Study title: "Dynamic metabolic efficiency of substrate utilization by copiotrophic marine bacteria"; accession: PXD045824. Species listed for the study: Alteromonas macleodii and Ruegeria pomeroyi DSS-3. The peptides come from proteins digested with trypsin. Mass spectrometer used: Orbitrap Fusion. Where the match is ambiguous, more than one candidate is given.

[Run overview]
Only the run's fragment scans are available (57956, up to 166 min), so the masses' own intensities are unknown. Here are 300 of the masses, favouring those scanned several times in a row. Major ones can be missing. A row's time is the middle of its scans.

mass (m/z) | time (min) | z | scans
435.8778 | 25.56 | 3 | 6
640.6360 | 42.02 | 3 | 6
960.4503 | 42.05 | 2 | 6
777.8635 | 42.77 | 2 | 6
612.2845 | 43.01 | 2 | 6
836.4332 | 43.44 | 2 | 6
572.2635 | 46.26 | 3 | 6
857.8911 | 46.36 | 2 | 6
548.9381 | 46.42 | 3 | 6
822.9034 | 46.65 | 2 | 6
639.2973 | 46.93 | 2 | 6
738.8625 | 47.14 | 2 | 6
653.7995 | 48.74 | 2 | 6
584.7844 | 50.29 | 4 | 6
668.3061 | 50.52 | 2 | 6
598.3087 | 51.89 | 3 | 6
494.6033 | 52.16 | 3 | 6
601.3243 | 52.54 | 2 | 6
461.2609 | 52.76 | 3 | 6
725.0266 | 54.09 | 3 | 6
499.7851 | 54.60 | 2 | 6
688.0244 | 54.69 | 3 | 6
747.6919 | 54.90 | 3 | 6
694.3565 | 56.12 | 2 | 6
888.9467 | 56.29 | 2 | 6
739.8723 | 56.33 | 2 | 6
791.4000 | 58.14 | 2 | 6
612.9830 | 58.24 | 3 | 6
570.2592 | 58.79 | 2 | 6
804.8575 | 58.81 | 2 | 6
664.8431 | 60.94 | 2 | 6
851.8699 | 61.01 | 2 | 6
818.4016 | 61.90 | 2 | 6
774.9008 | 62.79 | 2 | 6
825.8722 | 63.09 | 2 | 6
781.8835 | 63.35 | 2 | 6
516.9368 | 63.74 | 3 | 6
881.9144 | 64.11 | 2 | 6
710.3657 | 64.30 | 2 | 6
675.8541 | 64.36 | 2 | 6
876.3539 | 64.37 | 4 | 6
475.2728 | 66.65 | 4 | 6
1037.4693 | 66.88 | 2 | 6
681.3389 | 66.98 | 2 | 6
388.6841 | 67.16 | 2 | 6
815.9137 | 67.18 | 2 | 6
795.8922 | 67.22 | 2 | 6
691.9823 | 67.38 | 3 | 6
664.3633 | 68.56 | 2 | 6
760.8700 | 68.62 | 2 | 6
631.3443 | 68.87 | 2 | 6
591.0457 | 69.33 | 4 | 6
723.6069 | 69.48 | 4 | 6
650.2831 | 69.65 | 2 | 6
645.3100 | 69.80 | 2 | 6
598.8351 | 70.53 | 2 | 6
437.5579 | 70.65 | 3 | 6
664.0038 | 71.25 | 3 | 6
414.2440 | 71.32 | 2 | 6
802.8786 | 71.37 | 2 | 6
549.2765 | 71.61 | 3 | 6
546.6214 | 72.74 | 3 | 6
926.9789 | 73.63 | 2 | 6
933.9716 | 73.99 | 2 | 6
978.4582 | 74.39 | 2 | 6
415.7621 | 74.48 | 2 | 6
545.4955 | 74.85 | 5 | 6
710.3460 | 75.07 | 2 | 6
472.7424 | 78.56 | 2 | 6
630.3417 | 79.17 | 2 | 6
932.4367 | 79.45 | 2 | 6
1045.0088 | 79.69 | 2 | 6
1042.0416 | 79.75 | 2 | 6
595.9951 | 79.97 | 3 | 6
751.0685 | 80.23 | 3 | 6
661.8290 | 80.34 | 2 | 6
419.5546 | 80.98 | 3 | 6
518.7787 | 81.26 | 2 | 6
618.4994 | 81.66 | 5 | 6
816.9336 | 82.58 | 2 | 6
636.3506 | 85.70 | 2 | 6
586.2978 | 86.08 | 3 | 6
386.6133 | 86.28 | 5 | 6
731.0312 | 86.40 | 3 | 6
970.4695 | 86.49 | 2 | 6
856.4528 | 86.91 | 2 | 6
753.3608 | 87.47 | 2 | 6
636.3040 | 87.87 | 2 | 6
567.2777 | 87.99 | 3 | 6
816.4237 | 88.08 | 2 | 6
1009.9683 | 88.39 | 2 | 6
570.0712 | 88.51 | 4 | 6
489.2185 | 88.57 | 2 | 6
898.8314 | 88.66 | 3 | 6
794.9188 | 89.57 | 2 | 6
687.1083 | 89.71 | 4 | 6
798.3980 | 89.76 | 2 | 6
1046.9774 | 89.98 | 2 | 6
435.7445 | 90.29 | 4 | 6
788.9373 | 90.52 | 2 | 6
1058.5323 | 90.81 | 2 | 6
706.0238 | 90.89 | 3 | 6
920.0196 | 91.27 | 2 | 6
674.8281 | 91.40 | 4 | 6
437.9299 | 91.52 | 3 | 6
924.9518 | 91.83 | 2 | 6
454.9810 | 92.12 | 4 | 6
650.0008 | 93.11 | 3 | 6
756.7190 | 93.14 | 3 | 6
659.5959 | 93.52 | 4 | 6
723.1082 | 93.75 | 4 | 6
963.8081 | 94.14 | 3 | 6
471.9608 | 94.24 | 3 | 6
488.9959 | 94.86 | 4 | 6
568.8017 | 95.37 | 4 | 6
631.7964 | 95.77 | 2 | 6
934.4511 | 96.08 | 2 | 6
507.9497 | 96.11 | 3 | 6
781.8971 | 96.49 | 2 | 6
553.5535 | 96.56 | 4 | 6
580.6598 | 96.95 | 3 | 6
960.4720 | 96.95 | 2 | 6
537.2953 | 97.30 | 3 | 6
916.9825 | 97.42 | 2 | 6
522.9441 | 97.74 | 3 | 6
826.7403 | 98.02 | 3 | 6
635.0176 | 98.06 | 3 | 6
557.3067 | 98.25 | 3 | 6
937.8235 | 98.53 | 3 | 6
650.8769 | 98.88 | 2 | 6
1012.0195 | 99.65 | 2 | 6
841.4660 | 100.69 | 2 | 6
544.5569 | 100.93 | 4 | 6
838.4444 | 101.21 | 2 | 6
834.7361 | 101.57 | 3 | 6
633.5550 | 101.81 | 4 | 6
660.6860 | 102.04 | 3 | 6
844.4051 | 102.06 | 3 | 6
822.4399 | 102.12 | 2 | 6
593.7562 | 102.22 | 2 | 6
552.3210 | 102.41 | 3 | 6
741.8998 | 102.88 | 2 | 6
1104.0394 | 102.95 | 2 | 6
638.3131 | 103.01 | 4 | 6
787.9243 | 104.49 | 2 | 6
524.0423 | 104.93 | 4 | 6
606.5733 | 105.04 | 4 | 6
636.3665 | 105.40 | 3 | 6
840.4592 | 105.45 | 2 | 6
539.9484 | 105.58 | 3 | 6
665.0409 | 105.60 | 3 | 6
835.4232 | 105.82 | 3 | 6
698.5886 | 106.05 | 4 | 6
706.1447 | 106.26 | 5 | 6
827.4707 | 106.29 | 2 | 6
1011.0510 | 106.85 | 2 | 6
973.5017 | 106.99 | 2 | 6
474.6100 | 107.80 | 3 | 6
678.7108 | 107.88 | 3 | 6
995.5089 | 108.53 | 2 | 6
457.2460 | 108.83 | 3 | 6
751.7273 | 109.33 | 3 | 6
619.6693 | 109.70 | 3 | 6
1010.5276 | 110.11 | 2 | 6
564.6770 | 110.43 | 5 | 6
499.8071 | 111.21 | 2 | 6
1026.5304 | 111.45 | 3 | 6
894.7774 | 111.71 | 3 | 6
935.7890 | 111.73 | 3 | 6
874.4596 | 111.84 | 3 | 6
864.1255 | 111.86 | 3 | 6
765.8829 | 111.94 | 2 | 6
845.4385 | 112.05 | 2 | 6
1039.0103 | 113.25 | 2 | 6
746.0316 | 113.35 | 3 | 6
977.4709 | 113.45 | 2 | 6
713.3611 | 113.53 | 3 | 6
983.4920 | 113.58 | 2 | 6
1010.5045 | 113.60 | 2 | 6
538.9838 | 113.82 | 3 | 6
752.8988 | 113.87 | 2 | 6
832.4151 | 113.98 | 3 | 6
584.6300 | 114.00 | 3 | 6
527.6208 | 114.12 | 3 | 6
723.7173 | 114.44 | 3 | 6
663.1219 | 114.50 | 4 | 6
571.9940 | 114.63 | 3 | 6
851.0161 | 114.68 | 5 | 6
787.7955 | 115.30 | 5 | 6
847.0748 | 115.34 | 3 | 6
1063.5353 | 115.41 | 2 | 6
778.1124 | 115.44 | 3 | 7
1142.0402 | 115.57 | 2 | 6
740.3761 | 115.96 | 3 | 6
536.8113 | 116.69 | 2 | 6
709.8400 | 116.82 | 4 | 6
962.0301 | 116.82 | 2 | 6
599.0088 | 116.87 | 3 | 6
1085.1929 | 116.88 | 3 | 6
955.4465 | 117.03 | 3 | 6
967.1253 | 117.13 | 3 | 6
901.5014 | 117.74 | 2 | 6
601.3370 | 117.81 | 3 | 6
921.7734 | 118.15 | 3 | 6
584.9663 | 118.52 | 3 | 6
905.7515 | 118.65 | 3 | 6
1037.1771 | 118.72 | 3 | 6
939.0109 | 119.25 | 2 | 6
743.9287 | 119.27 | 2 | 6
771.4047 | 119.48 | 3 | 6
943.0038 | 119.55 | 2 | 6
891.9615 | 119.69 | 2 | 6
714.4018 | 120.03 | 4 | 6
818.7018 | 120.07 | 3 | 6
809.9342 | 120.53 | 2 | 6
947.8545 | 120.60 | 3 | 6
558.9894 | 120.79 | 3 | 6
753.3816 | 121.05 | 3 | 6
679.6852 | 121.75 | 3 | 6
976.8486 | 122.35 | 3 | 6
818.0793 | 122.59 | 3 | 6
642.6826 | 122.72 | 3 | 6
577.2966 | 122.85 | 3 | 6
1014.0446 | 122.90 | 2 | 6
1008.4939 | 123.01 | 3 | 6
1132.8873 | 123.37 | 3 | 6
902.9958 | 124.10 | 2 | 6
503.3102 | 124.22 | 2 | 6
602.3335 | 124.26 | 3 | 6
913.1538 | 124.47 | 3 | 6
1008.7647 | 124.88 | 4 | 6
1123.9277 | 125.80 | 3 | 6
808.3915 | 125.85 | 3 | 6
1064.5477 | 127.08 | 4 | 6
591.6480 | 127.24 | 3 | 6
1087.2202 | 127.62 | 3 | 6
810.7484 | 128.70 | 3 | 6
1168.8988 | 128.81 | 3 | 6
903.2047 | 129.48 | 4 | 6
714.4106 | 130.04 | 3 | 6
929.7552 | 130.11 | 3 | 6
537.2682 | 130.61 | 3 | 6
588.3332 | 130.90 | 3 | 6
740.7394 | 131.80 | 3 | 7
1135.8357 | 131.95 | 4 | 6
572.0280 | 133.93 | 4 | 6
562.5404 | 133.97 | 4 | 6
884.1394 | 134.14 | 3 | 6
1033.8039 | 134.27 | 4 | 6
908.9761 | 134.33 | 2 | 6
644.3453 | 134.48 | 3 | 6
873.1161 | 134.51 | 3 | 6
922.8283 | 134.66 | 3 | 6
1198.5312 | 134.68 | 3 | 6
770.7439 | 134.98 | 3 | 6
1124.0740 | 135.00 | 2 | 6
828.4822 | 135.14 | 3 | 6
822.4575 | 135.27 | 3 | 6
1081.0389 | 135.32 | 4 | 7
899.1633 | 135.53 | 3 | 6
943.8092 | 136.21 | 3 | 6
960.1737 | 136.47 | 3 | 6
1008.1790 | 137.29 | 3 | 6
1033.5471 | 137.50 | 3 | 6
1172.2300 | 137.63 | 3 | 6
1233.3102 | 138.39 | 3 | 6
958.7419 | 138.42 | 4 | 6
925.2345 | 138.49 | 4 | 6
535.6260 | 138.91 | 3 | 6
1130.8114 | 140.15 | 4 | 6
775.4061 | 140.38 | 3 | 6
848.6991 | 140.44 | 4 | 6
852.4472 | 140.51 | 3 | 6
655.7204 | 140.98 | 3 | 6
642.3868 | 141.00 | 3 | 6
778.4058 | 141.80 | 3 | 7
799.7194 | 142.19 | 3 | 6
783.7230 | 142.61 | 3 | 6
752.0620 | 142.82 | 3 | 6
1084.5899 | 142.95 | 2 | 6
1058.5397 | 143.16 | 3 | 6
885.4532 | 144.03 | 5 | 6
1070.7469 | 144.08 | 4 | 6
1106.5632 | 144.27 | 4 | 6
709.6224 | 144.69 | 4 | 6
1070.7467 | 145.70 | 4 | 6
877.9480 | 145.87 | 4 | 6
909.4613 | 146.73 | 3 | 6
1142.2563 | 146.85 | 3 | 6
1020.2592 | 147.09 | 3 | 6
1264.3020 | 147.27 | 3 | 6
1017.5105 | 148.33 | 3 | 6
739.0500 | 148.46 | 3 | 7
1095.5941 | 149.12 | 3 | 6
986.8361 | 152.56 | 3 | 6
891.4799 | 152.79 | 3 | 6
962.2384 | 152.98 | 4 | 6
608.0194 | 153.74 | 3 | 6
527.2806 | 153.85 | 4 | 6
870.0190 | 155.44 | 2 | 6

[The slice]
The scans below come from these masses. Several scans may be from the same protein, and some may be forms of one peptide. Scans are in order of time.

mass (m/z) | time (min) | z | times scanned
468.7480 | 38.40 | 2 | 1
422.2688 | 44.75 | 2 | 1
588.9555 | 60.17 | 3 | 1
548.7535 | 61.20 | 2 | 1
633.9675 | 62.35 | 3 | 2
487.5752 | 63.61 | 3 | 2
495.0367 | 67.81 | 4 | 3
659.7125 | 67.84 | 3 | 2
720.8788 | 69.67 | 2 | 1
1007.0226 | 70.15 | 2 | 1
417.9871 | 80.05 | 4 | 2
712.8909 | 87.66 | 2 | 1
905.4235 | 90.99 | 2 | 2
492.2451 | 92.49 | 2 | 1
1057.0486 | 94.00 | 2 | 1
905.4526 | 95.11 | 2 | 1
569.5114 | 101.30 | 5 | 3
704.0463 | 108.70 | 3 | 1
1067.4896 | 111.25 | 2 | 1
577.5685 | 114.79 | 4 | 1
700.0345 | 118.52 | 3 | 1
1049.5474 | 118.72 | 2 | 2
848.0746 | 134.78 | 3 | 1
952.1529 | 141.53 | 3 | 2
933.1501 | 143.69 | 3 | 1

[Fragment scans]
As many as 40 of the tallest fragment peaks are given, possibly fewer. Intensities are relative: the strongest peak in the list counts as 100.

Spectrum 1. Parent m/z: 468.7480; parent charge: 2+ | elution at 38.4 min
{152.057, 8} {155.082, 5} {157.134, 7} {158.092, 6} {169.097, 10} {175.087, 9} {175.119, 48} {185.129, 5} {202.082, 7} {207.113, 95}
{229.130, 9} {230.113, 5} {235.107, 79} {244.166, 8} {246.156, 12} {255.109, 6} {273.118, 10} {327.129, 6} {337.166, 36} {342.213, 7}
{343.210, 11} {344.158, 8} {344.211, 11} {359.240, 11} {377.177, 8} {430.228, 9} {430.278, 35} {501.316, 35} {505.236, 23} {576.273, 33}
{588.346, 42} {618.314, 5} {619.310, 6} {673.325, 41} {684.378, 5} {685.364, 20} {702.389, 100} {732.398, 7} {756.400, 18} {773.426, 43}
Ions assigned:
  702.389 y7
  207.113 a2
  235.107 b2
  175.119 y1
  773.426 y8
  588.346 y6
  673.325 b7-H2O
  430.278 y4
  501.316 y5
  685.364 y7-NH3
  756.400 y8-NH3
  246.156 y2
  359.240 y3
  273.118 int(ANS)
  229.130 y2-NH3
  344.158 int(ANSA)
  202.082 int(NS)
  342.213 y3-NH3
  157.134 int(AL-CO)
  158.092 y1-NH3
  255.109 int(ANS-H2O)
  185.129 int(AL)
  684.378 y7-H2O
  230.113 int(SAA)
Likeliest peptide: YANSAALAR
Match probability: 0.99

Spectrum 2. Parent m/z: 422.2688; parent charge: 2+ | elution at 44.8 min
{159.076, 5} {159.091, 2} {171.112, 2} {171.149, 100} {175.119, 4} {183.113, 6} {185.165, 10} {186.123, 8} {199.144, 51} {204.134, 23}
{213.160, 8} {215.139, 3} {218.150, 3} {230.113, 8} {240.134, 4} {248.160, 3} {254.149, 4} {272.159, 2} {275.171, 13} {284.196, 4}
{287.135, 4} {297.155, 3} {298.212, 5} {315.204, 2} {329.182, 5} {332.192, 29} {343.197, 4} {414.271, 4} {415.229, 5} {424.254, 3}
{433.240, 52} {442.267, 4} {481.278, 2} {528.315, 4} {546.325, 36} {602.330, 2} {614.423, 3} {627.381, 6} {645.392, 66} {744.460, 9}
Ions assigned:
  171.149 a2
  645.392 y7
  433.240 y5
  199.144 b2
  546.325 y6
  332.192 y4
  204.134 y2
  275.171 y3
  185.165 int(VL-CO)
  744.460 y8
  213.160 int(VL)
  230.113 int(TGA)
  186.123 y2-H2O
  627.381 y7-H2O
  298.212 b3
  415.229 y5-H2O
  159.076 int(TG)
  287.135 int(TGAG)
  528.315 y6-H2O
  343.197 int(LTGA)
  254.149 int(LTG-H2O)
  215.139 int(LT)
  272.159 int(LTG)
Likeliest peptide: VVVLTGAGK
Match probability: 0.99

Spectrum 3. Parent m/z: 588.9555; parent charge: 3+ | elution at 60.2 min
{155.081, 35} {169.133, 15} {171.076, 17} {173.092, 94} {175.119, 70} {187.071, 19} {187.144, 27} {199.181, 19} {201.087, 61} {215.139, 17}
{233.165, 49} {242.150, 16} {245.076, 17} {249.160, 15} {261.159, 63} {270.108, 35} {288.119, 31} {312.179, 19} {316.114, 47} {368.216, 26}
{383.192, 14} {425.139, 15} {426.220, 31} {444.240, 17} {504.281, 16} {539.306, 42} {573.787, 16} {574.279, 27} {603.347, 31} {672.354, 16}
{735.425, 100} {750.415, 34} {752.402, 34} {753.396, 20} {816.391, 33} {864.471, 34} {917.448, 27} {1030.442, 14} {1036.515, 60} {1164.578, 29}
Ions assigned:
  735.425 y6
  173.092 a2
  175.119 y1
  201.087 b2
  1036.515 y9
  316.114 b3
  539.306 y4
  864.471 y7
  426.220 y3
  288.119 a3
  1164.578 y10
  187.144 int(TL-CO)
  574.279 y10-NH3^2+
  368.216 y6^2+
  187.071 int(DA)
  312.179 y2
  245.076 int(ED)
  215.139 int(TL)
  573.787 y10-H2O^2+
  242.150 int(LQ)
  1030.442 b10
Likeliest peptide: AEDATLQGDEPVLNHR
Match probability: 0.99
Another precursor seems to contribute: DGDHFVSLER/2 at m/z 587.78, with b4 425.139, y4 504.281, y5 603.347, y6 750.415

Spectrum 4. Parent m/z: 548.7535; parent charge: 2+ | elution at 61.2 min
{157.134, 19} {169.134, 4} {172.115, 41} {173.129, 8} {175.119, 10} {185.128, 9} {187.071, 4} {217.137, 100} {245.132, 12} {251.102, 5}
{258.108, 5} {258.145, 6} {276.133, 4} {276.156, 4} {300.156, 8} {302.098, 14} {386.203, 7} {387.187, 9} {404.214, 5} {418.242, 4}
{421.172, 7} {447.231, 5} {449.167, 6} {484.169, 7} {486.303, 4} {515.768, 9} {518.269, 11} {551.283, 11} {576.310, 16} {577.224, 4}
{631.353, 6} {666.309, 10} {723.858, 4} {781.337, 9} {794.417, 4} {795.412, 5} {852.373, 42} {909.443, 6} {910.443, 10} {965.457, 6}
Ions assigned:
  217.137 a2
  852.373 y7
  157.134 int(IA-CO)
  302.098 int(ADD)
  245.132 b2
  551.283 y4
  666.309 y5
  185.128 int(IA)
  387.187 y3-NH3
  781.337 y6
  300.156 int(IAD)
  386.203 y3-H2O
  965.457 y8
  449.167 int(ADDF)
  258.145 y2-H2O
  404.214 y3
  258.108 int(QE)
  276.156 y2
  187.071 int(AD)
  276.133 int(FQ)
Likeliest peptide: MIADDFQEK
Match probability: 0.99

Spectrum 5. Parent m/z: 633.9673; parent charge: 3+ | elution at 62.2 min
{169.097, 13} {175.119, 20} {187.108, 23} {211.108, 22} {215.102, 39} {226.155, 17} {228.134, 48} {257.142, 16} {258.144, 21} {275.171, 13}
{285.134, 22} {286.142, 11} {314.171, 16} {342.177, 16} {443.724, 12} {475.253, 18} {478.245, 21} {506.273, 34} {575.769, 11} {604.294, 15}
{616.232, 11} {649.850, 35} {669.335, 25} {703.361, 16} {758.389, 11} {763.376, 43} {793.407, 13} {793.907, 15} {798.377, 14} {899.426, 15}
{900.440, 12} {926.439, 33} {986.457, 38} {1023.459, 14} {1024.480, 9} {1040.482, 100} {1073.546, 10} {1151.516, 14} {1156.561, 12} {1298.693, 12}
Ions assigned:
  986.457 y8
  506.273 y4
  669.335 y5
  285.134 b2
  258.144 int(GIS)
  175.119 y1
  257.142 a2
  899.426 y7
  798.377 y6
  1156.561 y10
  616.232 b5
Likeliest peptide: HFDTDKGISTEYPAYR
Match probability: 0.99
Another precursor seems to contribute: VDVASEPKEQIVEAEQK/3 at m/z 633.66, with b2 215.102, y2 275.171, b3 314.171, y4 475.253, y5 604.294, y6 703.361, y9 1073.546, y11 1298.693

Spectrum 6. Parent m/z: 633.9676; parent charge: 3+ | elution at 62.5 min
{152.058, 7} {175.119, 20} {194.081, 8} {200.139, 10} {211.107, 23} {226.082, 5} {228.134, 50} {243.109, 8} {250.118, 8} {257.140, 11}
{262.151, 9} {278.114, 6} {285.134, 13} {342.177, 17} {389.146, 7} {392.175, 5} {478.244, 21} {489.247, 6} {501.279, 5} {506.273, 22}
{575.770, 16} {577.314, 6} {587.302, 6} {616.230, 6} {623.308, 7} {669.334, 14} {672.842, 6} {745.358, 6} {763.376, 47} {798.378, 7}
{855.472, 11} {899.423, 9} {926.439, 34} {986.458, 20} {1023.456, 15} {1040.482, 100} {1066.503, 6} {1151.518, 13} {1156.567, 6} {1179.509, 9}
The same precursor as scan 5 and at about the same time. Shared peaks include scan 5's b5, y1, y4, y5, y6, y7, y8 and y10.
Ions assigned:
  506.273 y4
  175.119 y1
  986.458 y8
  669.334 y5
  285.134 b2
  257.140 a2
  899.423 y7
  798.378 y6
  1156.567 y10
  616.230 b5
  489.247 y4-NH3
  392.175 b7-H2O^2+
Likeliest peptide: HFDTDKGISTEYPAYR
Match probability: 0.99

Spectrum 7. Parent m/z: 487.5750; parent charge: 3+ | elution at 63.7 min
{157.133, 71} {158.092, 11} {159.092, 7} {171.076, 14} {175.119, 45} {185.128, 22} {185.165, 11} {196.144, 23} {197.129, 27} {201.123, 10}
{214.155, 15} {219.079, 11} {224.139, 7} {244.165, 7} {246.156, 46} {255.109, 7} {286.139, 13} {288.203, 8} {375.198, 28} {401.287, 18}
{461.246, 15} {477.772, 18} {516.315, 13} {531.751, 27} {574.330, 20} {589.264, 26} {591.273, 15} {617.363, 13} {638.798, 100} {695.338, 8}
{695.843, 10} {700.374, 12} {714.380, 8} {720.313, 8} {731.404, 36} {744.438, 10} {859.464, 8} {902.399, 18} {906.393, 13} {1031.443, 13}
Ions assigned:
  638.798 y10^2+
  157.133 a2
  246.156 y2
  175.119 y1
  375.198 y3
  531.751 y8^2+
  589.264 y9^2+
  185.128 b2
  591.273 y5
  906.393 y7
  158.092 y1-NH3
  695.843 y11^2+ isotope
  695.338 y11^2+
  720.313 y6
  159.092 immonium W
Likeliest peptide: ALVDRWETDEAR
Match probability: 0.99
Another precursor seems to contribute: IDGILGAGTR/2 at m/z 486.78, with b3 286.139, y5 461.246, y6 574.330, y8 744.438, y9 859.464

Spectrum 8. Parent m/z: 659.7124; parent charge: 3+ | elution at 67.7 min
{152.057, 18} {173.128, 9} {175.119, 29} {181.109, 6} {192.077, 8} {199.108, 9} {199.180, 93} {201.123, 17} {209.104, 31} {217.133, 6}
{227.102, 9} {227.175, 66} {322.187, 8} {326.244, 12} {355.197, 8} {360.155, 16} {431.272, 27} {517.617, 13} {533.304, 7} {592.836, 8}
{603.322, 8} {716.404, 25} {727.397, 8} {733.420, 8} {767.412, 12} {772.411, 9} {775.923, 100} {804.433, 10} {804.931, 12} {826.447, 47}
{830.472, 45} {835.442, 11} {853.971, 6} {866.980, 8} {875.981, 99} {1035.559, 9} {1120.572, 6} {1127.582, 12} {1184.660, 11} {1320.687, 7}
Ions assigned:
  775.923 y15^2+
  875.981 y17^2+
  199.180 a2
  227.175 b2
  826.447 y16^2+
  175.119 y1
  431.272 y3
  716.404 y6
  201.123 int(VT)
  326.244 b3
  1127.582 y11
  767.412 y15-NH3^2+
  199.108 int(TP)
  173.128 int(VT-CO)
  355.197 int(VTPG)
  727.397 y14^2+
  866.980 y17-H2O^2+
  603.322 y5
Likeliest peptide: LIVTPGIRPAGADLGDQKR
Match probability: 0.99

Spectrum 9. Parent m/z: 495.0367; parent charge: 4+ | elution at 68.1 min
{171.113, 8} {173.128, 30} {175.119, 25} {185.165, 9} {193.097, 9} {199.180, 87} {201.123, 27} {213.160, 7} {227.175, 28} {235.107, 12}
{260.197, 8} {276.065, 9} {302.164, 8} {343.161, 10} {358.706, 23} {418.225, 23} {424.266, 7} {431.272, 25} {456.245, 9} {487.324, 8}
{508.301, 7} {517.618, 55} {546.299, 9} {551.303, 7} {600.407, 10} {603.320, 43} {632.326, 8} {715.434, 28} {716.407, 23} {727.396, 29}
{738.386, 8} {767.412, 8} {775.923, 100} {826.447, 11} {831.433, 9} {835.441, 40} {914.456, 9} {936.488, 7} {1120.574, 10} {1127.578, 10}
The same neutral mass as scan 8, at another charge and at about the same time. Shared peaks include scan 8's y1, y3, y5, y6, y11, y14^2+, y15^2+ and y16^2+.
Ions assigned:
  775.923 y15^2+
  199.180 a2
  517.618 y15^3+
  603.320 y5
  173.128 int(VT-CO)
  727.396 y14^2+
  227.175 b2
  201.123 int(VT)
  431.272 y3
  175.119 y1
  716.407 y6
  358.706 y6^2+
  826.447 y16^2+
  1127.578 y11
  185.165 int(IV-CO)
  546.299 y4
  831.433 y7
  767.412 y15-NH3^2+
  302.164 y5^2+
  171.113 int(GI)
  424.266 int(PGIR)
  213.160 int(IV)
  551.303 y16^3+
Likeliest peptide: LIVTPGIRPAGADLGDQKR
Match probability: 0.99

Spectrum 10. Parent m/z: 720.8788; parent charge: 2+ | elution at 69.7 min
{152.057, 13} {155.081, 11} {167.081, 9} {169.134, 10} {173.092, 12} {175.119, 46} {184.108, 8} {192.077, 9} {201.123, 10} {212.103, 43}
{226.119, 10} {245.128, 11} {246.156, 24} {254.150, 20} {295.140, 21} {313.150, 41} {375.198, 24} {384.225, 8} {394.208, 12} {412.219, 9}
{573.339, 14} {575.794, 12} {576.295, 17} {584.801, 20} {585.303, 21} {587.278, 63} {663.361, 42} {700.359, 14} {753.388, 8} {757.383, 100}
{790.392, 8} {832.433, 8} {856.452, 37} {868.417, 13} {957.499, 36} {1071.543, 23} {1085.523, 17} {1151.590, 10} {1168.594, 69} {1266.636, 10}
Ions assigned:
  757.383 y7
  1168.594 y11
  587.278 y5
  175.119 y1
  212.103 int(PN)
  313.150 int(PNT)
  856.452 y8
  957.499 y9
  375.198 y3
  246.156 y2
  1071.543 y10
  295.140 int(PNT-H2O)
  585.303 y11^2+ isotope
  254.150 b3-H2O
  584.801 y11^2+
  576.295 y11-H2O^2+ isotope
  700.359 y6
  173.092 b2
  575.794 y11-H2O^2+
  155.081 b2-H2O
  201.123 int(TV)
  412.219 int(TVPN)
  184.108 int(PN-CO)
Likeliest peptide: ATVPNTVGLPDEAR via the M+1 peak
Match probability: 0.90

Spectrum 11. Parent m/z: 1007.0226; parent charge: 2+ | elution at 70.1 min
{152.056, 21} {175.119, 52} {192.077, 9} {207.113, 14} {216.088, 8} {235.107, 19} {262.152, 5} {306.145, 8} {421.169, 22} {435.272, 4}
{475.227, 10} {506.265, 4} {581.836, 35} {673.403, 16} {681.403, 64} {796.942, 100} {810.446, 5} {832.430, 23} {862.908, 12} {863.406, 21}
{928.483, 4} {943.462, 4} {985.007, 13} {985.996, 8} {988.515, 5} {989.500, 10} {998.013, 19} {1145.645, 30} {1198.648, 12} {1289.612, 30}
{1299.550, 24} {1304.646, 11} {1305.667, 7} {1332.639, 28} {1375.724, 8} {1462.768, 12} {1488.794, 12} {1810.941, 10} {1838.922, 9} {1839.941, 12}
Ions assigned:
  796.942 y15^2+
  681.403 y7
  175.119 y1
  581.836 y11^2+
  1145.645 y11-NH3
  1332.639 b12
  421.169 b4
  235.107 b2
  998.013 prec-H2O^2+
  207.113 a2
  1462.768 y14-NH3
  1839.941 b18 isotope
  1304.646 a12
  1838.922 b18
  306.145 b3
  1375.724 y13-NH3
  810.446 y8
Likeliest peptide: AYADISTEPVREPGPGVVR
Match probability: 0.90

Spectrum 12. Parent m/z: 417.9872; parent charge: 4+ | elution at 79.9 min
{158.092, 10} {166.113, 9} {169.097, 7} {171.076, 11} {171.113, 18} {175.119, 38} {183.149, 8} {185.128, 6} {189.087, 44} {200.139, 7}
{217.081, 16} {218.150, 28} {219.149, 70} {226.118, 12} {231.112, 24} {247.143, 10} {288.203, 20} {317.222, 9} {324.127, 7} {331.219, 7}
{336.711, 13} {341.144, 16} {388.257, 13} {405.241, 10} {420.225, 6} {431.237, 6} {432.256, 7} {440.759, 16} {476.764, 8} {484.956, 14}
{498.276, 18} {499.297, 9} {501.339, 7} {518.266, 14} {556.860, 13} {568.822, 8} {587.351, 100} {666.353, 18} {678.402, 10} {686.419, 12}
Ions assigned:
  189.087 a2
  218.150 y2
  217.081 b2
  341.144 int(PQD)
  484.956 y13^3+
  388.257 y4
  556.860 y10^2+
  678.402 y12^2+
  499.297 int(VRDK)
  501.339 y5
  200.139 y2-H2O
Likeliest peptide: DTPQDVRDKIIAVAK
Match probability: 0.99

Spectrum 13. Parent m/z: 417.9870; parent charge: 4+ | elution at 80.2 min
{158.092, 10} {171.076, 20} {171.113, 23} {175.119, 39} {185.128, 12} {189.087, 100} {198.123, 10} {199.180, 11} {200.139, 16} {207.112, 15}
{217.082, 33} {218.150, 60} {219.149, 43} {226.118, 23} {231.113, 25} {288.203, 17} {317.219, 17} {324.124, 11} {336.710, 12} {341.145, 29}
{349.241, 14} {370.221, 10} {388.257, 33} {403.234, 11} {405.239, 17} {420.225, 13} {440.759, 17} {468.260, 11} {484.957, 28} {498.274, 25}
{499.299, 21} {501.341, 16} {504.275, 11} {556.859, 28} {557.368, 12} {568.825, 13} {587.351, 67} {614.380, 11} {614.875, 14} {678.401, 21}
Same precursor as scan 12 and at about the same time. Recurring here: scan 12's b2, y2, y4, y5, y10^2+, y12^2+ and y13^3+.
Ions assigned:
  189.087 a2
  218.150 y2
  217.082 b2
  388.257 y4
  341.145 int(PQD)
  484.957 y13^3+
  556.859 y10^2+
  678.401 y12^2+
  499.299 int(VRDK)
  317.219 y3
  501.341 y5
  200.139 y2-H2O
  614.380 y11^2+
Likeliest peptide: DTPQDVRDKIIAVAK
Match probability: 0.99

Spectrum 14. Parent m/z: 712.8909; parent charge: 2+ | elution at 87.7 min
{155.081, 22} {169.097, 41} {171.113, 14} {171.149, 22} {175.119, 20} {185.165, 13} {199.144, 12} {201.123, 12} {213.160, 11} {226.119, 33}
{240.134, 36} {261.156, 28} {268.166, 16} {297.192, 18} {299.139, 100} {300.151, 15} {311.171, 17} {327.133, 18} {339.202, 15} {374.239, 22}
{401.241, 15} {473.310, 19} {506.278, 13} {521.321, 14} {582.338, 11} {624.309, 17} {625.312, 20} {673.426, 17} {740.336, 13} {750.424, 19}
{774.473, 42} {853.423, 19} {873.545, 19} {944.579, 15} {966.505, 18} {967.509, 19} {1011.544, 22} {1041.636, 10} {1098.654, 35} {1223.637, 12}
Ions assigned:
  299.139 a2
  774.473 y7
  1098.654 y11
  226.119 int(GPA)
  261.156 y2
  374.239 y3
  473.310 y4
  873.545 y8
  327.133 b2
  673.426 y6
  268.166 int(PAV)
  944.579 y9
  401.241 int(VTSI)
  521.321 y10^2+
  1041.636 y10
Likeliest peptide: YYGPAVTSIVINK
Match probability: 0.99

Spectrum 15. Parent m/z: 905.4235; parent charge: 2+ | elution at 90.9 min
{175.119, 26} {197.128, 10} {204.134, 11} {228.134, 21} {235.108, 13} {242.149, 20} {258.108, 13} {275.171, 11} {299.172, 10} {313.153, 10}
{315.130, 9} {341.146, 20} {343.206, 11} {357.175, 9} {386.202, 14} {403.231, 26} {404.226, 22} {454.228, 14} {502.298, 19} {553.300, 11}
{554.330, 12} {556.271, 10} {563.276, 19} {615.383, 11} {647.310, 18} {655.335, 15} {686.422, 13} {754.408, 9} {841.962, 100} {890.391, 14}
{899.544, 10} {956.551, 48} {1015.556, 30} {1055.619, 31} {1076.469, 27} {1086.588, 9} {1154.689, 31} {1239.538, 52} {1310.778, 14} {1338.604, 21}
Ions assigned:
  1239.538 y11
  1076.469 y10
  175.119 y1
  404.226 y4
  1338.604 y12
  341.146 b4-H2O
  647.310 y7
  890.391 y9
  454.228 b5-H2O
  553.300 b6-H2O
  315.130 int(QDA)
Likeliest peptide: ETGALVYWQDAGDSAAR
Match probability: 0.90
Another precursor seems to contribute: AAVQEGVVVGGGVALVQAGK/2 at m/z 905.01, with y2 204.134, b3 242.149, y3 275.171, y4 403.231, y5 502.298, b6 556.271, y6 615.383, y7 686.422, b8 754.408, y11 956.551, y12 1055.619, y13 1154.689, y15 1310.778

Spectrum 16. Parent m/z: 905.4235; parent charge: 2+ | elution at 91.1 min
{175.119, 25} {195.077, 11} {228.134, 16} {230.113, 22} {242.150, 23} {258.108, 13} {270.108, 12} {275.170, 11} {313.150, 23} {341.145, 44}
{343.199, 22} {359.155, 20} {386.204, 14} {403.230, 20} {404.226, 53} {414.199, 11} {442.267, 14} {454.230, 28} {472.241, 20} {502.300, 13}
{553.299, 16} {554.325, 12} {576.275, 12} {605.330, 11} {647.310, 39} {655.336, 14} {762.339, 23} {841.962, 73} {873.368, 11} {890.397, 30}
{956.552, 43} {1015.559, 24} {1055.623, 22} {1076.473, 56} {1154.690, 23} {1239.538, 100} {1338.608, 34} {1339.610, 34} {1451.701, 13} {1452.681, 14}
The same precursor as scan 15 and at about the same time. The peaks in common include that scan's y1, y4, y7, y9, y10, y11 and y12.
Ions assigned:
  1239.538 y11
  1076.473 y10
  404.226 y4
  341.145 b4-H2O
  647.310 y7
  1339.610 y12 isotope
  1338.608 y12
  890.397 y9
  454.230 b5-H2O
  175.119 y1
  762.339 y8
  230.113 int(TGA)
  343.199 int(TGAL)
  472.241 b5
  359.155 b4
  553.299 b6-H2O
  1451.701 y13
  270.108 b3-H2O
  576.275 y6
  873.368 y9-NH3
Likeliest peptide: ETGALVYWQDAGDSAAR
Match probability: 0.99
Another precursor seems to contribute: AAVQEGVVVGGGVALVQAGK/2 at m/z 905.01, with b3 242.150, y3 275.170, y4 403.230, y5 502.300, b7 655.336, y11 956.552, y12 1055.623, y13 1154.690

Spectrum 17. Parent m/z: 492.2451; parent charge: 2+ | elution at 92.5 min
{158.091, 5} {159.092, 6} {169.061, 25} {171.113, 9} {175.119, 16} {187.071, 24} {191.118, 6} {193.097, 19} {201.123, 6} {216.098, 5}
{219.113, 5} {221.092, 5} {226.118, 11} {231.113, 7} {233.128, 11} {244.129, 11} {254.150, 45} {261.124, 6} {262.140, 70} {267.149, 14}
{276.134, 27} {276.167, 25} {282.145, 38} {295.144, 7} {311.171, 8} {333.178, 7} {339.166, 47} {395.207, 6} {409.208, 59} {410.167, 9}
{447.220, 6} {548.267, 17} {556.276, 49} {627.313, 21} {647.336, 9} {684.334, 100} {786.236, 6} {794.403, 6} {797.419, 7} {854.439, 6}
Ions assigned:
  684.334 y6
  262.140 y2
  409.208 y3
  556.276 y4
  339.166 b4-H2O
  282.145 b3-H2O
  276.134 int(GAF)
  169.061 b2-H2O
  187.071 b2
  627.313 y5
  267.149 int(FF-CO)
  244.129 y2-H2O
  171.113 int(GI)
  410.167 int(FFD)
  797.419 y7
  295.144 int(FF)
  191.118 int(AF-CO)
  854.439 y8
  219.113 int(AF)
Likeliest peptide: EGIGAFFDK
Match probability: 0.99
Another precursor seems to contribute: GYLSPYFVTNADK/3 at m/z 492.25, with b2 221.092, y3 333.178, y4 447.220, y5 548.267, y6 647.336, y7 794.403

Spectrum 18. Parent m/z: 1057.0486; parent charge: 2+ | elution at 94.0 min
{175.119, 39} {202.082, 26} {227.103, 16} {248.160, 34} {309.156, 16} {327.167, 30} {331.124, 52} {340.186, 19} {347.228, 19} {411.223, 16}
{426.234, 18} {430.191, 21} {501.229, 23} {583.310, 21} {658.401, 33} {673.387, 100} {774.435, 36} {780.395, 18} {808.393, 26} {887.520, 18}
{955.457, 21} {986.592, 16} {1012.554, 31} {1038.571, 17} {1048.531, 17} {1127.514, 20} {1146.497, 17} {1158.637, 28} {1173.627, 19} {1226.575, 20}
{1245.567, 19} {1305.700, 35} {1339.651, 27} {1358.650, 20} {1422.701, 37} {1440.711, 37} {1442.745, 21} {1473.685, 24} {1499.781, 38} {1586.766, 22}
Ions assigned:
  673.387 y6
  331.124 b3
  1499.781 y14
  1422.701 b14-H2O
  1440.711 b14
  774.435 y7
  1305.700 y12
  248.160 y2
  327.167 int(PTQ)
  1158.637 y11
  1339.651 b13
  202.082 b2
  808.393 b8
  501.229 b5
  430.191 b4
  955.457 b9
  1226.575 b12
  1127.514 b11
  347.228 y3
  887.520 y8
  780.395 a8
  426.234 int(PTQV)
  1048.531 prec-NH3^2+
  309.156 int(PTQ-H2O)
  986.592 y9
Likeliest peptide: SNEVALGHFGDVLTPTQVTK
Match probability: 0.99

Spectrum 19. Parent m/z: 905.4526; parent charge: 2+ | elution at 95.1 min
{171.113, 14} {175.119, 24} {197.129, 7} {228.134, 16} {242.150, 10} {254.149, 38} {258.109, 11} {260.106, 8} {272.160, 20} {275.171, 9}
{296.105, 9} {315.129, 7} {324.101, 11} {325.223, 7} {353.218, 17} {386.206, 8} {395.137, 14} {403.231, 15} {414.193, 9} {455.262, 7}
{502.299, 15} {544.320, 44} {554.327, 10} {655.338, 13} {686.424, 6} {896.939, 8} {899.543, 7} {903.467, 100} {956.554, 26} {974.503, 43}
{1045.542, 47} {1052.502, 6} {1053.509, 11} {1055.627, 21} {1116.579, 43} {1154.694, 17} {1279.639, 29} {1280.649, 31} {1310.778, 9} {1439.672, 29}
Ions assigned:
  903.467 y8
  1045.542 y10
  544.320 y5
  974.503 y9
  1116.579 y11
  254.149 b3-H2O
  1280.649 y12 isotope
  1439.672 y13
  1279.639 y12
  175.119 y1
  272.160 b3
  353.218 b4-H2O
  171.113 b2
  395.137 int(C[Carbamidomethyl]YA)
  324.101 int(C[Carbamidomethyl]Y)
  296.105 int(C[Carbamidomethyl]Y-CO)
  260.106 int(VC[Carbamidomethyl])
  896.939 prec-NH3^2+
  315.129 int(DAQ)
Likeliest peptide: GLTVC[Carbamidomethyl]YAAAPFDAQAVR
Match probability: 0.99
Another precursor seems to contribute: AAVQEGVVVGGGVALVQAGK/2 at m/z 905.01, with b3 242.150, y3 275.171, y4 403.231, y5 502.299, b7 655.338, y7 686.424, y11 956.554, y13 1154.694, y15 1310.778

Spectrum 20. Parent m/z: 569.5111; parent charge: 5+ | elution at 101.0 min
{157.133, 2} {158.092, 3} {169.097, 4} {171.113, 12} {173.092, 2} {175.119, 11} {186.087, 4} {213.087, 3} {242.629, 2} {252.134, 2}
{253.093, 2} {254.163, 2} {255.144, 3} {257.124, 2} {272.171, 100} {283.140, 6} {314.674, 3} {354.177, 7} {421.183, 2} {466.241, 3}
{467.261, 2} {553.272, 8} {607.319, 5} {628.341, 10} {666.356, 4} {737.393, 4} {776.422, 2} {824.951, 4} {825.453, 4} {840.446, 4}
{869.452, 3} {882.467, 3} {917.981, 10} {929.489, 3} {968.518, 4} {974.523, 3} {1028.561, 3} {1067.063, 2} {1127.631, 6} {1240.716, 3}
Ions assigned:
  272.171 y2
  171.113 b2
  175.119 y1
  354.177 int(PANA)
  283.140 int(PAN)
  607.319 b7-H2O
  169.097 int(PA)
  186.087 int(AN)
  968.518 b20-H2O^2+
  255.144 y2-NH3
  466.241 y4-H2O
  158.092 y1-NH3
  213.087 int(PD)
  257.124 int(ANA)
  242.629 y4^2+
  421.183 int(HAPD)
  254.163 y2-H2O
  173.092 int(AT)
  467.261 int(PANAI)
  253.093 int(DH)
Likeliest peptide: VATPANAIADGVDHIVVGRPVVHAPDPR
Match probability: 0.60

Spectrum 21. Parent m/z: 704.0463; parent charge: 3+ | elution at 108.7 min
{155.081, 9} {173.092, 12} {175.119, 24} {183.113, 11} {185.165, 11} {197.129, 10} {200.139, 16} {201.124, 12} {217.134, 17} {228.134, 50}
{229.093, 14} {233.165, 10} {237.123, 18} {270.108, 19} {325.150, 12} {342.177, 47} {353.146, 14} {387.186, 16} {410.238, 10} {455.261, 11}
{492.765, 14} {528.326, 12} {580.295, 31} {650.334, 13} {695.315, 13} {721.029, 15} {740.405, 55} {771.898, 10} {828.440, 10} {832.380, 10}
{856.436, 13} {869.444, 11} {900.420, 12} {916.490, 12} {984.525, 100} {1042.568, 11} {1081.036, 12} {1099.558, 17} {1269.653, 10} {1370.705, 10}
Ions assigned:
  984.525 y9
  740.405 y7
  228.134 b2
  342.177 b3
  1099.558 y10
  387.186 int(TGLD)
  200.139 a2
  492.765 y9^2+
  229.093 int(NN)
  173.092 int(TA)
  528.326 y5
  325.150 b3-NH3
  455.261 b4
  771.898 y15^2+
  828.440 y16^2+
  1269.653 y12
  155.081 int(TA-H2O)
Likeliest peptide: INNLLTATGLDPFPDRPAGK
Match probability: 0.90

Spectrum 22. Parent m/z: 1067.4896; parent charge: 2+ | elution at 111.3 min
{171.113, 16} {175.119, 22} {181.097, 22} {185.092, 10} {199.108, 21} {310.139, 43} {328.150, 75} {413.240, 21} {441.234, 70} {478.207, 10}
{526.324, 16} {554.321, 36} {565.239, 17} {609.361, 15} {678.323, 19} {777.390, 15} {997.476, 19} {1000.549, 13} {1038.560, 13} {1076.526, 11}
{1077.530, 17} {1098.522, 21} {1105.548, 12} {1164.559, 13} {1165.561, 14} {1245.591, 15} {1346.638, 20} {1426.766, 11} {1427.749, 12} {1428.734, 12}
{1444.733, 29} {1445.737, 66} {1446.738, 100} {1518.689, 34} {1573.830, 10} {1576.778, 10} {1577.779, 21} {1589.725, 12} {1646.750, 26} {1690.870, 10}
Ions assigned:
  1518.689 y14
  1646.750 y16
  175.119 y1
  1098.522 y10
  1346.638 y12
  678.323 y6
  997.476 y9
  565.239 y5
  171.113 b2
  777.390 y7
  1245.591 y11
  1589.725 y15
  478.207 y4
Likeliest peptide: AVDTTGAGDTFTGYVLSGMDR
Match probability: 0.99

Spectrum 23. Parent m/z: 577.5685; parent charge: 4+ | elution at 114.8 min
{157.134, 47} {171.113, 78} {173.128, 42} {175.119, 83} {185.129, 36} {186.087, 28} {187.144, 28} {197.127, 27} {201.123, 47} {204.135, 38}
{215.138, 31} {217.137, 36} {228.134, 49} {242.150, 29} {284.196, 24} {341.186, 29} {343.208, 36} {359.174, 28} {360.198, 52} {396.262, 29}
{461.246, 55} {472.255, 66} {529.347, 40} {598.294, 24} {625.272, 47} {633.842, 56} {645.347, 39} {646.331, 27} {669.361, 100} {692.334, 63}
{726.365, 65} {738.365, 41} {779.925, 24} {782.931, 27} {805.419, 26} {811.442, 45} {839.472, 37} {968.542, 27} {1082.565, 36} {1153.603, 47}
Ions assigned:
  669.361 y12^2+
  171.113 b2
  472.255 b5
  633.842 y11^2+
  228.134 int(GLG)
  1153.603 y10
  811.442 y16^2+
  204.135 y2
  839.472 y7
  1082.565 y9
  242.150 int(GLA)
  359.174 int(GLGM)
  782.931 y15^2+
  598.294 y5
  284.196 b3
Likeliest peptide: IGLGMLTGGGLALANELKQEHGK
Match probability: 0.99

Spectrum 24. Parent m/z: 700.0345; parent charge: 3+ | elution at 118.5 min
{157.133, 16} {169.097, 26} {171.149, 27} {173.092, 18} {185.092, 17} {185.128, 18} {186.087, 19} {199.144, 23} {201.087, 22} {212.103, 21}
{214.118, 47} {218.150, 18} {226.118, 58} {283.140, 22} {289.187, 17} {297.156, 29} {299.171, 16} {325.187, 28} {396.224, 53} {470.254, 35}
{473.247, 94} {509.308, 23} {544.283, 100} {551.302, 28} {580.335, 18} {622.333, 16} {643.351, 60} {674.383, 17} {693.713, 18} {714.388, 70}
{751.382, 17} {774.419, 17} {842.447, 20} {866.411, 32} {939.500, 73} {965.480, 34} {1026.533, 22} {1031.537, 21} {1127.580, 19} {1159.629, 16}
Ions assigned:
  544.283 y5
  473.247 y4
  939.500 y9
  714.388 y7
  643.351 y6
  226.118 int(PQ)
  396.224 b5-H2O
  214.118 b3
  470.254 y9^2+
  297.156 int(PQA)
  169.097 int(AP)
  509.308 b6-H2O
  283.140 int(APN)
  1026.533 y10
  201.087 int(AE)
  212.103 int(PN)
  842.447 y8
  1127.580 y11
  185.128 int(AL)
  173.092 int(AE-CO)
  185.092 int(SP)
  299.171 int(QAV)
  157.133 int(AL-CO)
Likeliest peptide: AAALSILAEMTSPQAVAPNRS
Match probability: 0.90
Another precursor seems to contribute: VVLLLGHNPGIAEFAGQIVDEAPAHAR/4 at m/z 699.38, with b2 199.144, y5 551.302, y7 751.382, y8 866.411, y9 965.480

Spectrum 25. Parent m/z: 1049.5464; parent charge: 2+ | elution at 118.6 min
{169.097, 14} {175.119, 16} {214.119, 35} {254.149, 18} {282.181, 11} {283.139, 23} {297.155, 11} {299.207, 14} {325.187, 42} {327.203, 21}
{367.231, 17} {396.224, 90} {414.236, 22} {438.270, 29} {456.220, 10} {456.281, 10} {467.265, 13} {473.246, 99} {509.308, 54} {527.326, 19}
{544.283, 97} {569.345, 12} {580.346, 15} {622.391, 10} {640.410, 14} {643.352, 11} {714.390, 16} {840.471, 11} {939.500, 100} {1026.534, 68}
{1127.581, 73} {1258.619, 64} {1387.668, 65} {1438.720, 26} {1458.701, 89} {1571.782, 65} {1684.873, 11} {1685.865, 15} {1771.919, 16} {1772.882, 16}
Same neutral mass as scan 24, at another charge and at about the same time. The peaks in common include scan 24's b3, y4, y5, y6, y7, y9, y10 and y11.
Ions assigned:
  939.500 y9
  473.246 y4
  544.283 y5
  396.224 b5-H2O
  1458.701 y14
  1127.581 y11
  1026.534 y10
  1571.782 y15
  1387.668 y13
  1258.619 y12
  509.308 b6-H2O
  214.119 b3
  1438.720 b15-NH3
  283.139 int(APN)
  414.236 b5
  327.203 b4
  714.390 y7
  1685.865 y16 isotope
  169.097 int(AP)
  299.207 a4
  467.265 int(PQAVA)
  643.352 y6
  297.155 int(PQA)
  1684.873 y16
  456.220 y4-NH3
  622.391 b7-H2O
Likeliest peptide: AAALSILAEMTSPQAVAPNRS
Match probability: 0.99

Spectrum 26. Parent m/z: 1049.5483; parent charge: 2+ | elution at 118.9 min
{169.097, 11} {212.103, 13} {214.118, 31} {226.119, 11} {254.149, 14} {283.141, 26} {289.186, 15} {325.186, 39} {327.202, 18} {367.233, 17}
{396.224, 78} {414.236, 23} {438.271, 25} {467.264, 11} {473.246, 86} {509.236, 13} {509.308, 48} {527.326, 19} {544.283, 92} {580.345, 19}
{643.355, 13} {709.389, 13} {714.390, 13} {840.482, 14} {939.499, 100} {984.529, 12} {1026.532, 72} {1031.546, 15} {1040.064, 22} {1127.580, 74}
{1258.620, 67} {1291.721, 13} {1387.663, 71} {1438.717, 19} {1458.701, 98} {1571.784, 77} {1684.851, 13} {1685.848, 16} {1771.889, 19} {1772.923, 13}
The same neutral mass as scan 24, at another charge and at about the same time. Shared peaks include that scan's b3, y4, y5, y6, y7, y9, y10 and y11.
Ions assigned:
  939.499 y9
  1458.701 y14
  544.283 y5
  473.246 y4
  396.224 b5-H2O
  1571.784 y15
  1127.580 y11
  1026.532 y10
  1387.663 y13
  1258.620 y12
  509.308 b6-H2O
  214.118 b3
  283.141 int(APN)
  414.236 b5
  1438.717 b15-NH3
  1771.889 y17
  327.202 b4
  840.482 b9
  212.103 int(PN)
  643.355 y6
  714.390 y7
  226.119 int(PQ)
  467.264 int(PQAVA)
  169.097 int(AP)
Likeliest peptide: AAALSILAEMTSPQAVAPNRS
Match probability: 0.99

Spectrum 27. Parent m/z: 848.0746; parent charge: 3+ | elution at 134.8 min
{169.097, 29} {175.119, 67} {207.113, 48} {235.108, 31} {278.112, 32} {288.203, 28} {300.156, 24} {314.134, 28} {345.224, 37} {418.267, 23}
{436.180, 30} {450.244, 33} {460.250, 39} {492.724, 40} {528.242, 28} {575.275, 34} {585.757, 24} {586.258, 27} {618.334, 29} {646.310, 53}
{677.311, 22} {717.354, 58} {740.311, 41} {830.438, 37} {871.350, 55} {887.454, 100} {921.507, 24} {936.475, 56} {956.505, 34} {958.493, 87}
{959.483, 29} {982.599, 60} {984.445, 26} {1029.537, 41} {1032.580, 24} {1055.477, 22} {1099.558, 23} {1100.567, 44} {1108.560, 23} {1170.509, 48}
Ions assigned:
  887.454 y9
  958.493 y10
  175.119 y1
  717.354 y7
  871.350 b8
  646.310 y6
  1170.509 b11
  1100.567 y12
  1029.537 y11
  740.311 b7
  492.724 b9^2+
  460.250 y4
  345.224 y3
  830.438 y8
  575.275 y5
  436.180 b8^2+
  528.242 b10^2+
  586.258 b11^2+ isotope
  984.445 b9
  585.757 b11^2+
  300.156 int(LAD)
  1055.477 b10
  677.311 b13-NH3^2+
Likeliest peptide: HNAMSAQMLADLSAAAAGLAADDAVR via the M+1 peak
Match probability: 0.99

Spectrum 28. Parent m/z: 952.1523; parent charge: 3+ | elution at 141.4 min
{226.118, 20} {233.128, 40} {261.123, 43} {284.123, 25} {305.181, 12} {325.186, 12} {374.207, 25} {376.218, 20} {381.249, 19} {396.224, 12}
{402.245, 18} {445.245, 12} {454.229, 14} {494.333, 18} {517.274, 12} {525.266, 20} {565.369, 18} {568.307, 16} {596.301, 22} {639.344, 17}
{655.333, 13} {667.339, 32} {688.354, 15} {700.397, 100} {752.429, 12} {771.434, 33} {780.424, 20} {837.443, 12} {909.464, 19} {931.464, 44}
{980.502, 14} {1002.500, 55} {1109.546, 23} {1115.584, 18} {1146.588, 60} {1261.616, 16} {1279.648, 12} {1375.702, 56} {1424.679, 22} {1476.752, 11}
Ions assigned:
  700.397 y8
  1375.702 y14
  1002.500 y11
  931.464 y10
  261.123 int(PY)
  233.128 int(PY-CO)
  771.434 y9
  374.207 int(PYL)
  284.123 int(PAD)
  226.118 int(APG)
  376.218 y4
  525.266 int(PADGLA)
  1115.584 y12
  1261.616 y13-NH3
  688.354 y14^2+
  454.229 b5
  396.224 int(PGAVA)
  445.245 int(PYLA)
  1279.648 b14
  837.443 b10
  305.181 y3
  325.186 int(PGAV)
  1476.752 y15
Likeliest peptide: AVPADGLAAAIEAEVTPYLAC[Carbamidomethyl]APGAVASAK
Match probability: 0.90
Another precursor seems to contribute: LAPVLALPGATLQAIYDPQQYIDLNR/3 at m/z 951.85, with b4 381.249, y3 402.245, b5 494.333, y4 517.274, b6 565.369, y9 1146.588, y11 1424.679

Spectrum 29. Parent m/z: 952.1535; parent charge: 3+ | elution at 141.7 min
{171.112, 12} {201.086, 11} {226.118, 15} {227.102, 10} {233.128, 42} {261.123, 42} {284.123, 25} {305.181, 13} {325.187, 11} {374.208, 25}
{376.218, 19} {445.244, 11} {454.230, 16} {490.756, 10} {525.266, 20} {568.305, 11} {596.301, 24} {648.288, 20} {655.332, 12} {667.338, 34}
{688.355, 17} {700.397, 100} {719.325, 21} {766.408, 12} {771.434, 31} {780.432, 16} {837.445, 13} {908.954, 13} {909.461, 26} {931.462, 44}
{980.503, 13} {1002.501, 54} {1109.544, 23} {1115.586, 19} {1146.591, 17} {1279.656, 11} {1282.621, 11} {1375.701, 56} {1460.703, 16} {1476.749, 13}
Same precursor as scan 28 and at about the same time. Shared peaks include that scan's y8, y9, y10, y11, y12, y14, y14^2+ and y15.
Ions assigned:
  700.397 y8
  1375.701 y14
  1002.501 y11
  931.462 y10
  261.123 int(PY)
  233.128 int(PY-CO)
  771.434 y9
  374.208 int(PYL)
  284.123 int(PAD)
  525.266 int(PADGLA)
  1115.586 y12
  376.218 y4
  688.355 y14^2+
  454.230 b5
  226.118 int(APG)
  1476.749 y15
  305.181 y3
  837.445 b10
  171.112 b2
  766.408 b9
  445.244 int(PYLA)
  1279.656 b14
  201.086 int(EA)
  325.187 int(PGAV)
Likeliest peptide: AVPADGLAAAIEAEVTPYLAC[Carbamidomethyl]APGAVASAK
Match probability: 0.90

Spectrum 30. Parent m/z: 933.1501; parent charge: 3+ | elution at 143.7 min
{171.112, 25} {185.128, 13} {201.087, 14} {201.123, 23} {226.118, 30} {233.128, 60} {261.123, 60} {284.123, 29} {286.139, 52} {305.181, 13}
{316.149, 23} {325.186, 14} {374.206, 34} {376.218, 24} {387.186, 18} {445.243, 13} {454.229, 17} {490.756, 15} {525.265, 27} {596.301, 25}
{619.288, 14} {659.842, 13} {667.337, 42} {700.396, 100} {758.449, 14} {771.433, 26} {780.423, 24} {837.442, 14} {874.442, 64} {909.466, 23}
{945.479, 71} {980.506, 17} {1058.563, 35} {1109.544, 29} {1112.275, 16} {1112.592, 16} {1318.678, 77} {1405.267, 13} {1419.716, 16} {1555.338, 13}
Compared with scan 28, this peptide measures about 57.01 Da lighter. Shared peaks include that scan's b5, b10, y3, y4, y8 and y9. Moved by the same mass, divided by the ion's charge: that scan's y10 to 874.442, y11 to 945.479, y12 to 1058.563, y14 to 1318.678, y14^2+ to 659.842.
Ions assigned:
  700.396 y8
  1318.678 y14
  945.479 y11
  874.442 y10
  233.128 int(PY-CO)
  261.123 int(PY)
  286.139 int(DGL)
  1058.563 y12
  374.206 int(PYL)
  226.118 int(APG)
  284.123 int(PAD)
  525.265 int(PADGLA)
  771.433 y9
  171.112 b2
  376.218 y4
  909.466 y29^3+
  201.123 y2-NH3
  454.229 b5
  1419.716 y15
  201.087 int(EA)
  325.186 int(PGAV)
  837.442 b10
  619.288 int(PYLACA)
  305.181 y3
  445.243 int(PYLA)
  659.842 y14^2+
  185.128 int(LA)
Likeliest peptide: AVPADGLAAAIEAEVTPYLACAPGAVASAK
Match probability: 0.90

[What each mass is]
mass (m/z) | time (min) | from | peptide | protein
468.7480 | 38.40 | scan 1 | YANSAALAR | Glycosyl transferase family 2 (Q5LUN7)
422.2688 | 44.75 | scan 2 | VVVLTGAGK | Enoyl-CoA hydratase/isomerase family protein (Q5LPR2)
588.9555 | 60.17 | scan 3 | AEDATLQGDEPVLNHR | Glycosyl transferase family 2 (Q5LUN7)
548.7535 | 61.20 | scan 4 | MIADDFQEK | Bordetella uptake gene family protein (Q5LVD3)
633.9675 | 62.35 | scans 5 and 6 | HFDTDKGISTEYPAYR | rbsK
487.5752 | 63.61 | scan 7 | ALVDRWETDEAR | Enoyl-CoA hydratase/isomerase family protein (Q5LPR2)
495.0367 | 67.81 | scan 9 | LIVTPGIRPAGADLGDQKR | pyrF
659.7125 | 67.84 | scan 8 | LIVTPGIRPAGADLGDQKR | pyrF
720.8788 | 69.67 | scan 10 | ATVPNTVGLPDEAR via the M+1 peak | nahG
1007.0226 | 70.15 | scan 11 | AYADISTEPVREPGPGVVR | Glycosyl transferase family 2 (Q5LUN7)
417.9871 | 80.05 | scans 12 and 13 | DTPQDVRDKIIAVAK | Bordetella uptake gene family protein (Q5LVD3)
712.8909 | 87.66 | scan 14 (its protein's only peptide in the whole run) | YYGPAVTSIVINK | ErfK/YbiS/YcfS/YnhG family protein (Q5LWI9) (rests on one peptide)
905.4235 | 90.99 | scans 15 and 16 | ETGALVYWQDAGDSAAR | Bordetella uptake gene family protein (Q5LVD3)
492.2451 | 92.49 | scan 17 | EGIGAFFDK | Enoyl-CoA hydratase/isomerase family protein (Q5LPR2)
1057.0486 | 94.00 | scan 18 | SNEVALGHFGDVLTPTQVTK | Bordetella uptake gene family protein (Q5LVD3)
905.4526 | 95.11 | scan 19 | GLTVC[Carbamidomethyl]YAAAPFDAQAVR | rbsK
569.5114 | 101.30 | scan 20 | VATPANAIADGVDHIVVGRPVVHAPDPR (uncertain) | pyrF, if the peptide is right
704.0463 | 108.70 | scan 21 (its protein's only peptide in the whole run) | INNLLTATGLDPFPDRPAGK | ABC transporter, ATP binding/permease protein (Q5LWQ5) (rests on one peptide)
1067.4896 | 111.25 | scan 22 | AVDTTGAGDTFTGYVLSGMDR | rbsK
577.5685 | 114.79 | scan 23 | IGLGMLTGGGLALANELKQEHGK | pyrF
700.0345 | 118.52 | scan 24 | AAALSILAEMTSPQAVAPNRS | pyrF
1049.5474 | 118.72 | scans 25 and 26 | AAALSILAEMTSPQAVAPNRS | pyrF
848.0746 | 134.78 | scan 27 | HNAMSAQMLADLSAAAAGLAADDAVR via the M+1 peak | Enoyl-CoA hydratase/isomerase family protein (Q5LPR2)
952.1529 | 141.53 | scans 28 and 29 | AVPADGLAAAIEAEVTPYLAC[Carbamidomethyl]APGAVASAK | Enoyl-CoA hydratase/isomerase family protein (Q5LPR2)
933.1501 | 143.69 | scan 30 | AVPADGLAAAIEAEVTPYLACAPGAVASAK | Enoyl-CoA hydratase/isomerase family protein (Q5LPR2)

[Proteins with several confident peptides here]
- Scans 1, 3 and 11: 3 peptides of Glycosyl transferase family 2 (SPO1016, Q5LUN7). These scans cover residues 165-180, 231-239 and 289-307 of its 326 residues.
- Scans 2, 7, 17, 27, 28, 29 and 30: 5 peptides of Enoyl-CoA hydratase/isomerase family protein (SPO2787, Q5LPR2). These scans cover residues 25-59, 183-212 and 233-253 of its 262 residues.
- Scans 4, 12, 13, 15, 16 and 18: 4 peptides of Bordetella uptake gene family protein (SPO0769, Q5LVD3). These scans cover residues 82-90, 181-200, 286-300 and 314-330 of its 346 residues.
- Scans 5, 6, 19 and 22: 3 peptides of Ribokinase (rbsK, Q5LWG8). These scans cover residues 151-167, 213-228 and 231-251 of its 290 residues.
- Scans 8, 9, 23, 24, 25 and 26: 3 peptides of Orotidine 5'-phosphate decarboxylase (pyrF, Q5LND3). These scans cover residues 35-57, 173-191 and 220-240 of its 240 residues. Scan 20 may belong here too.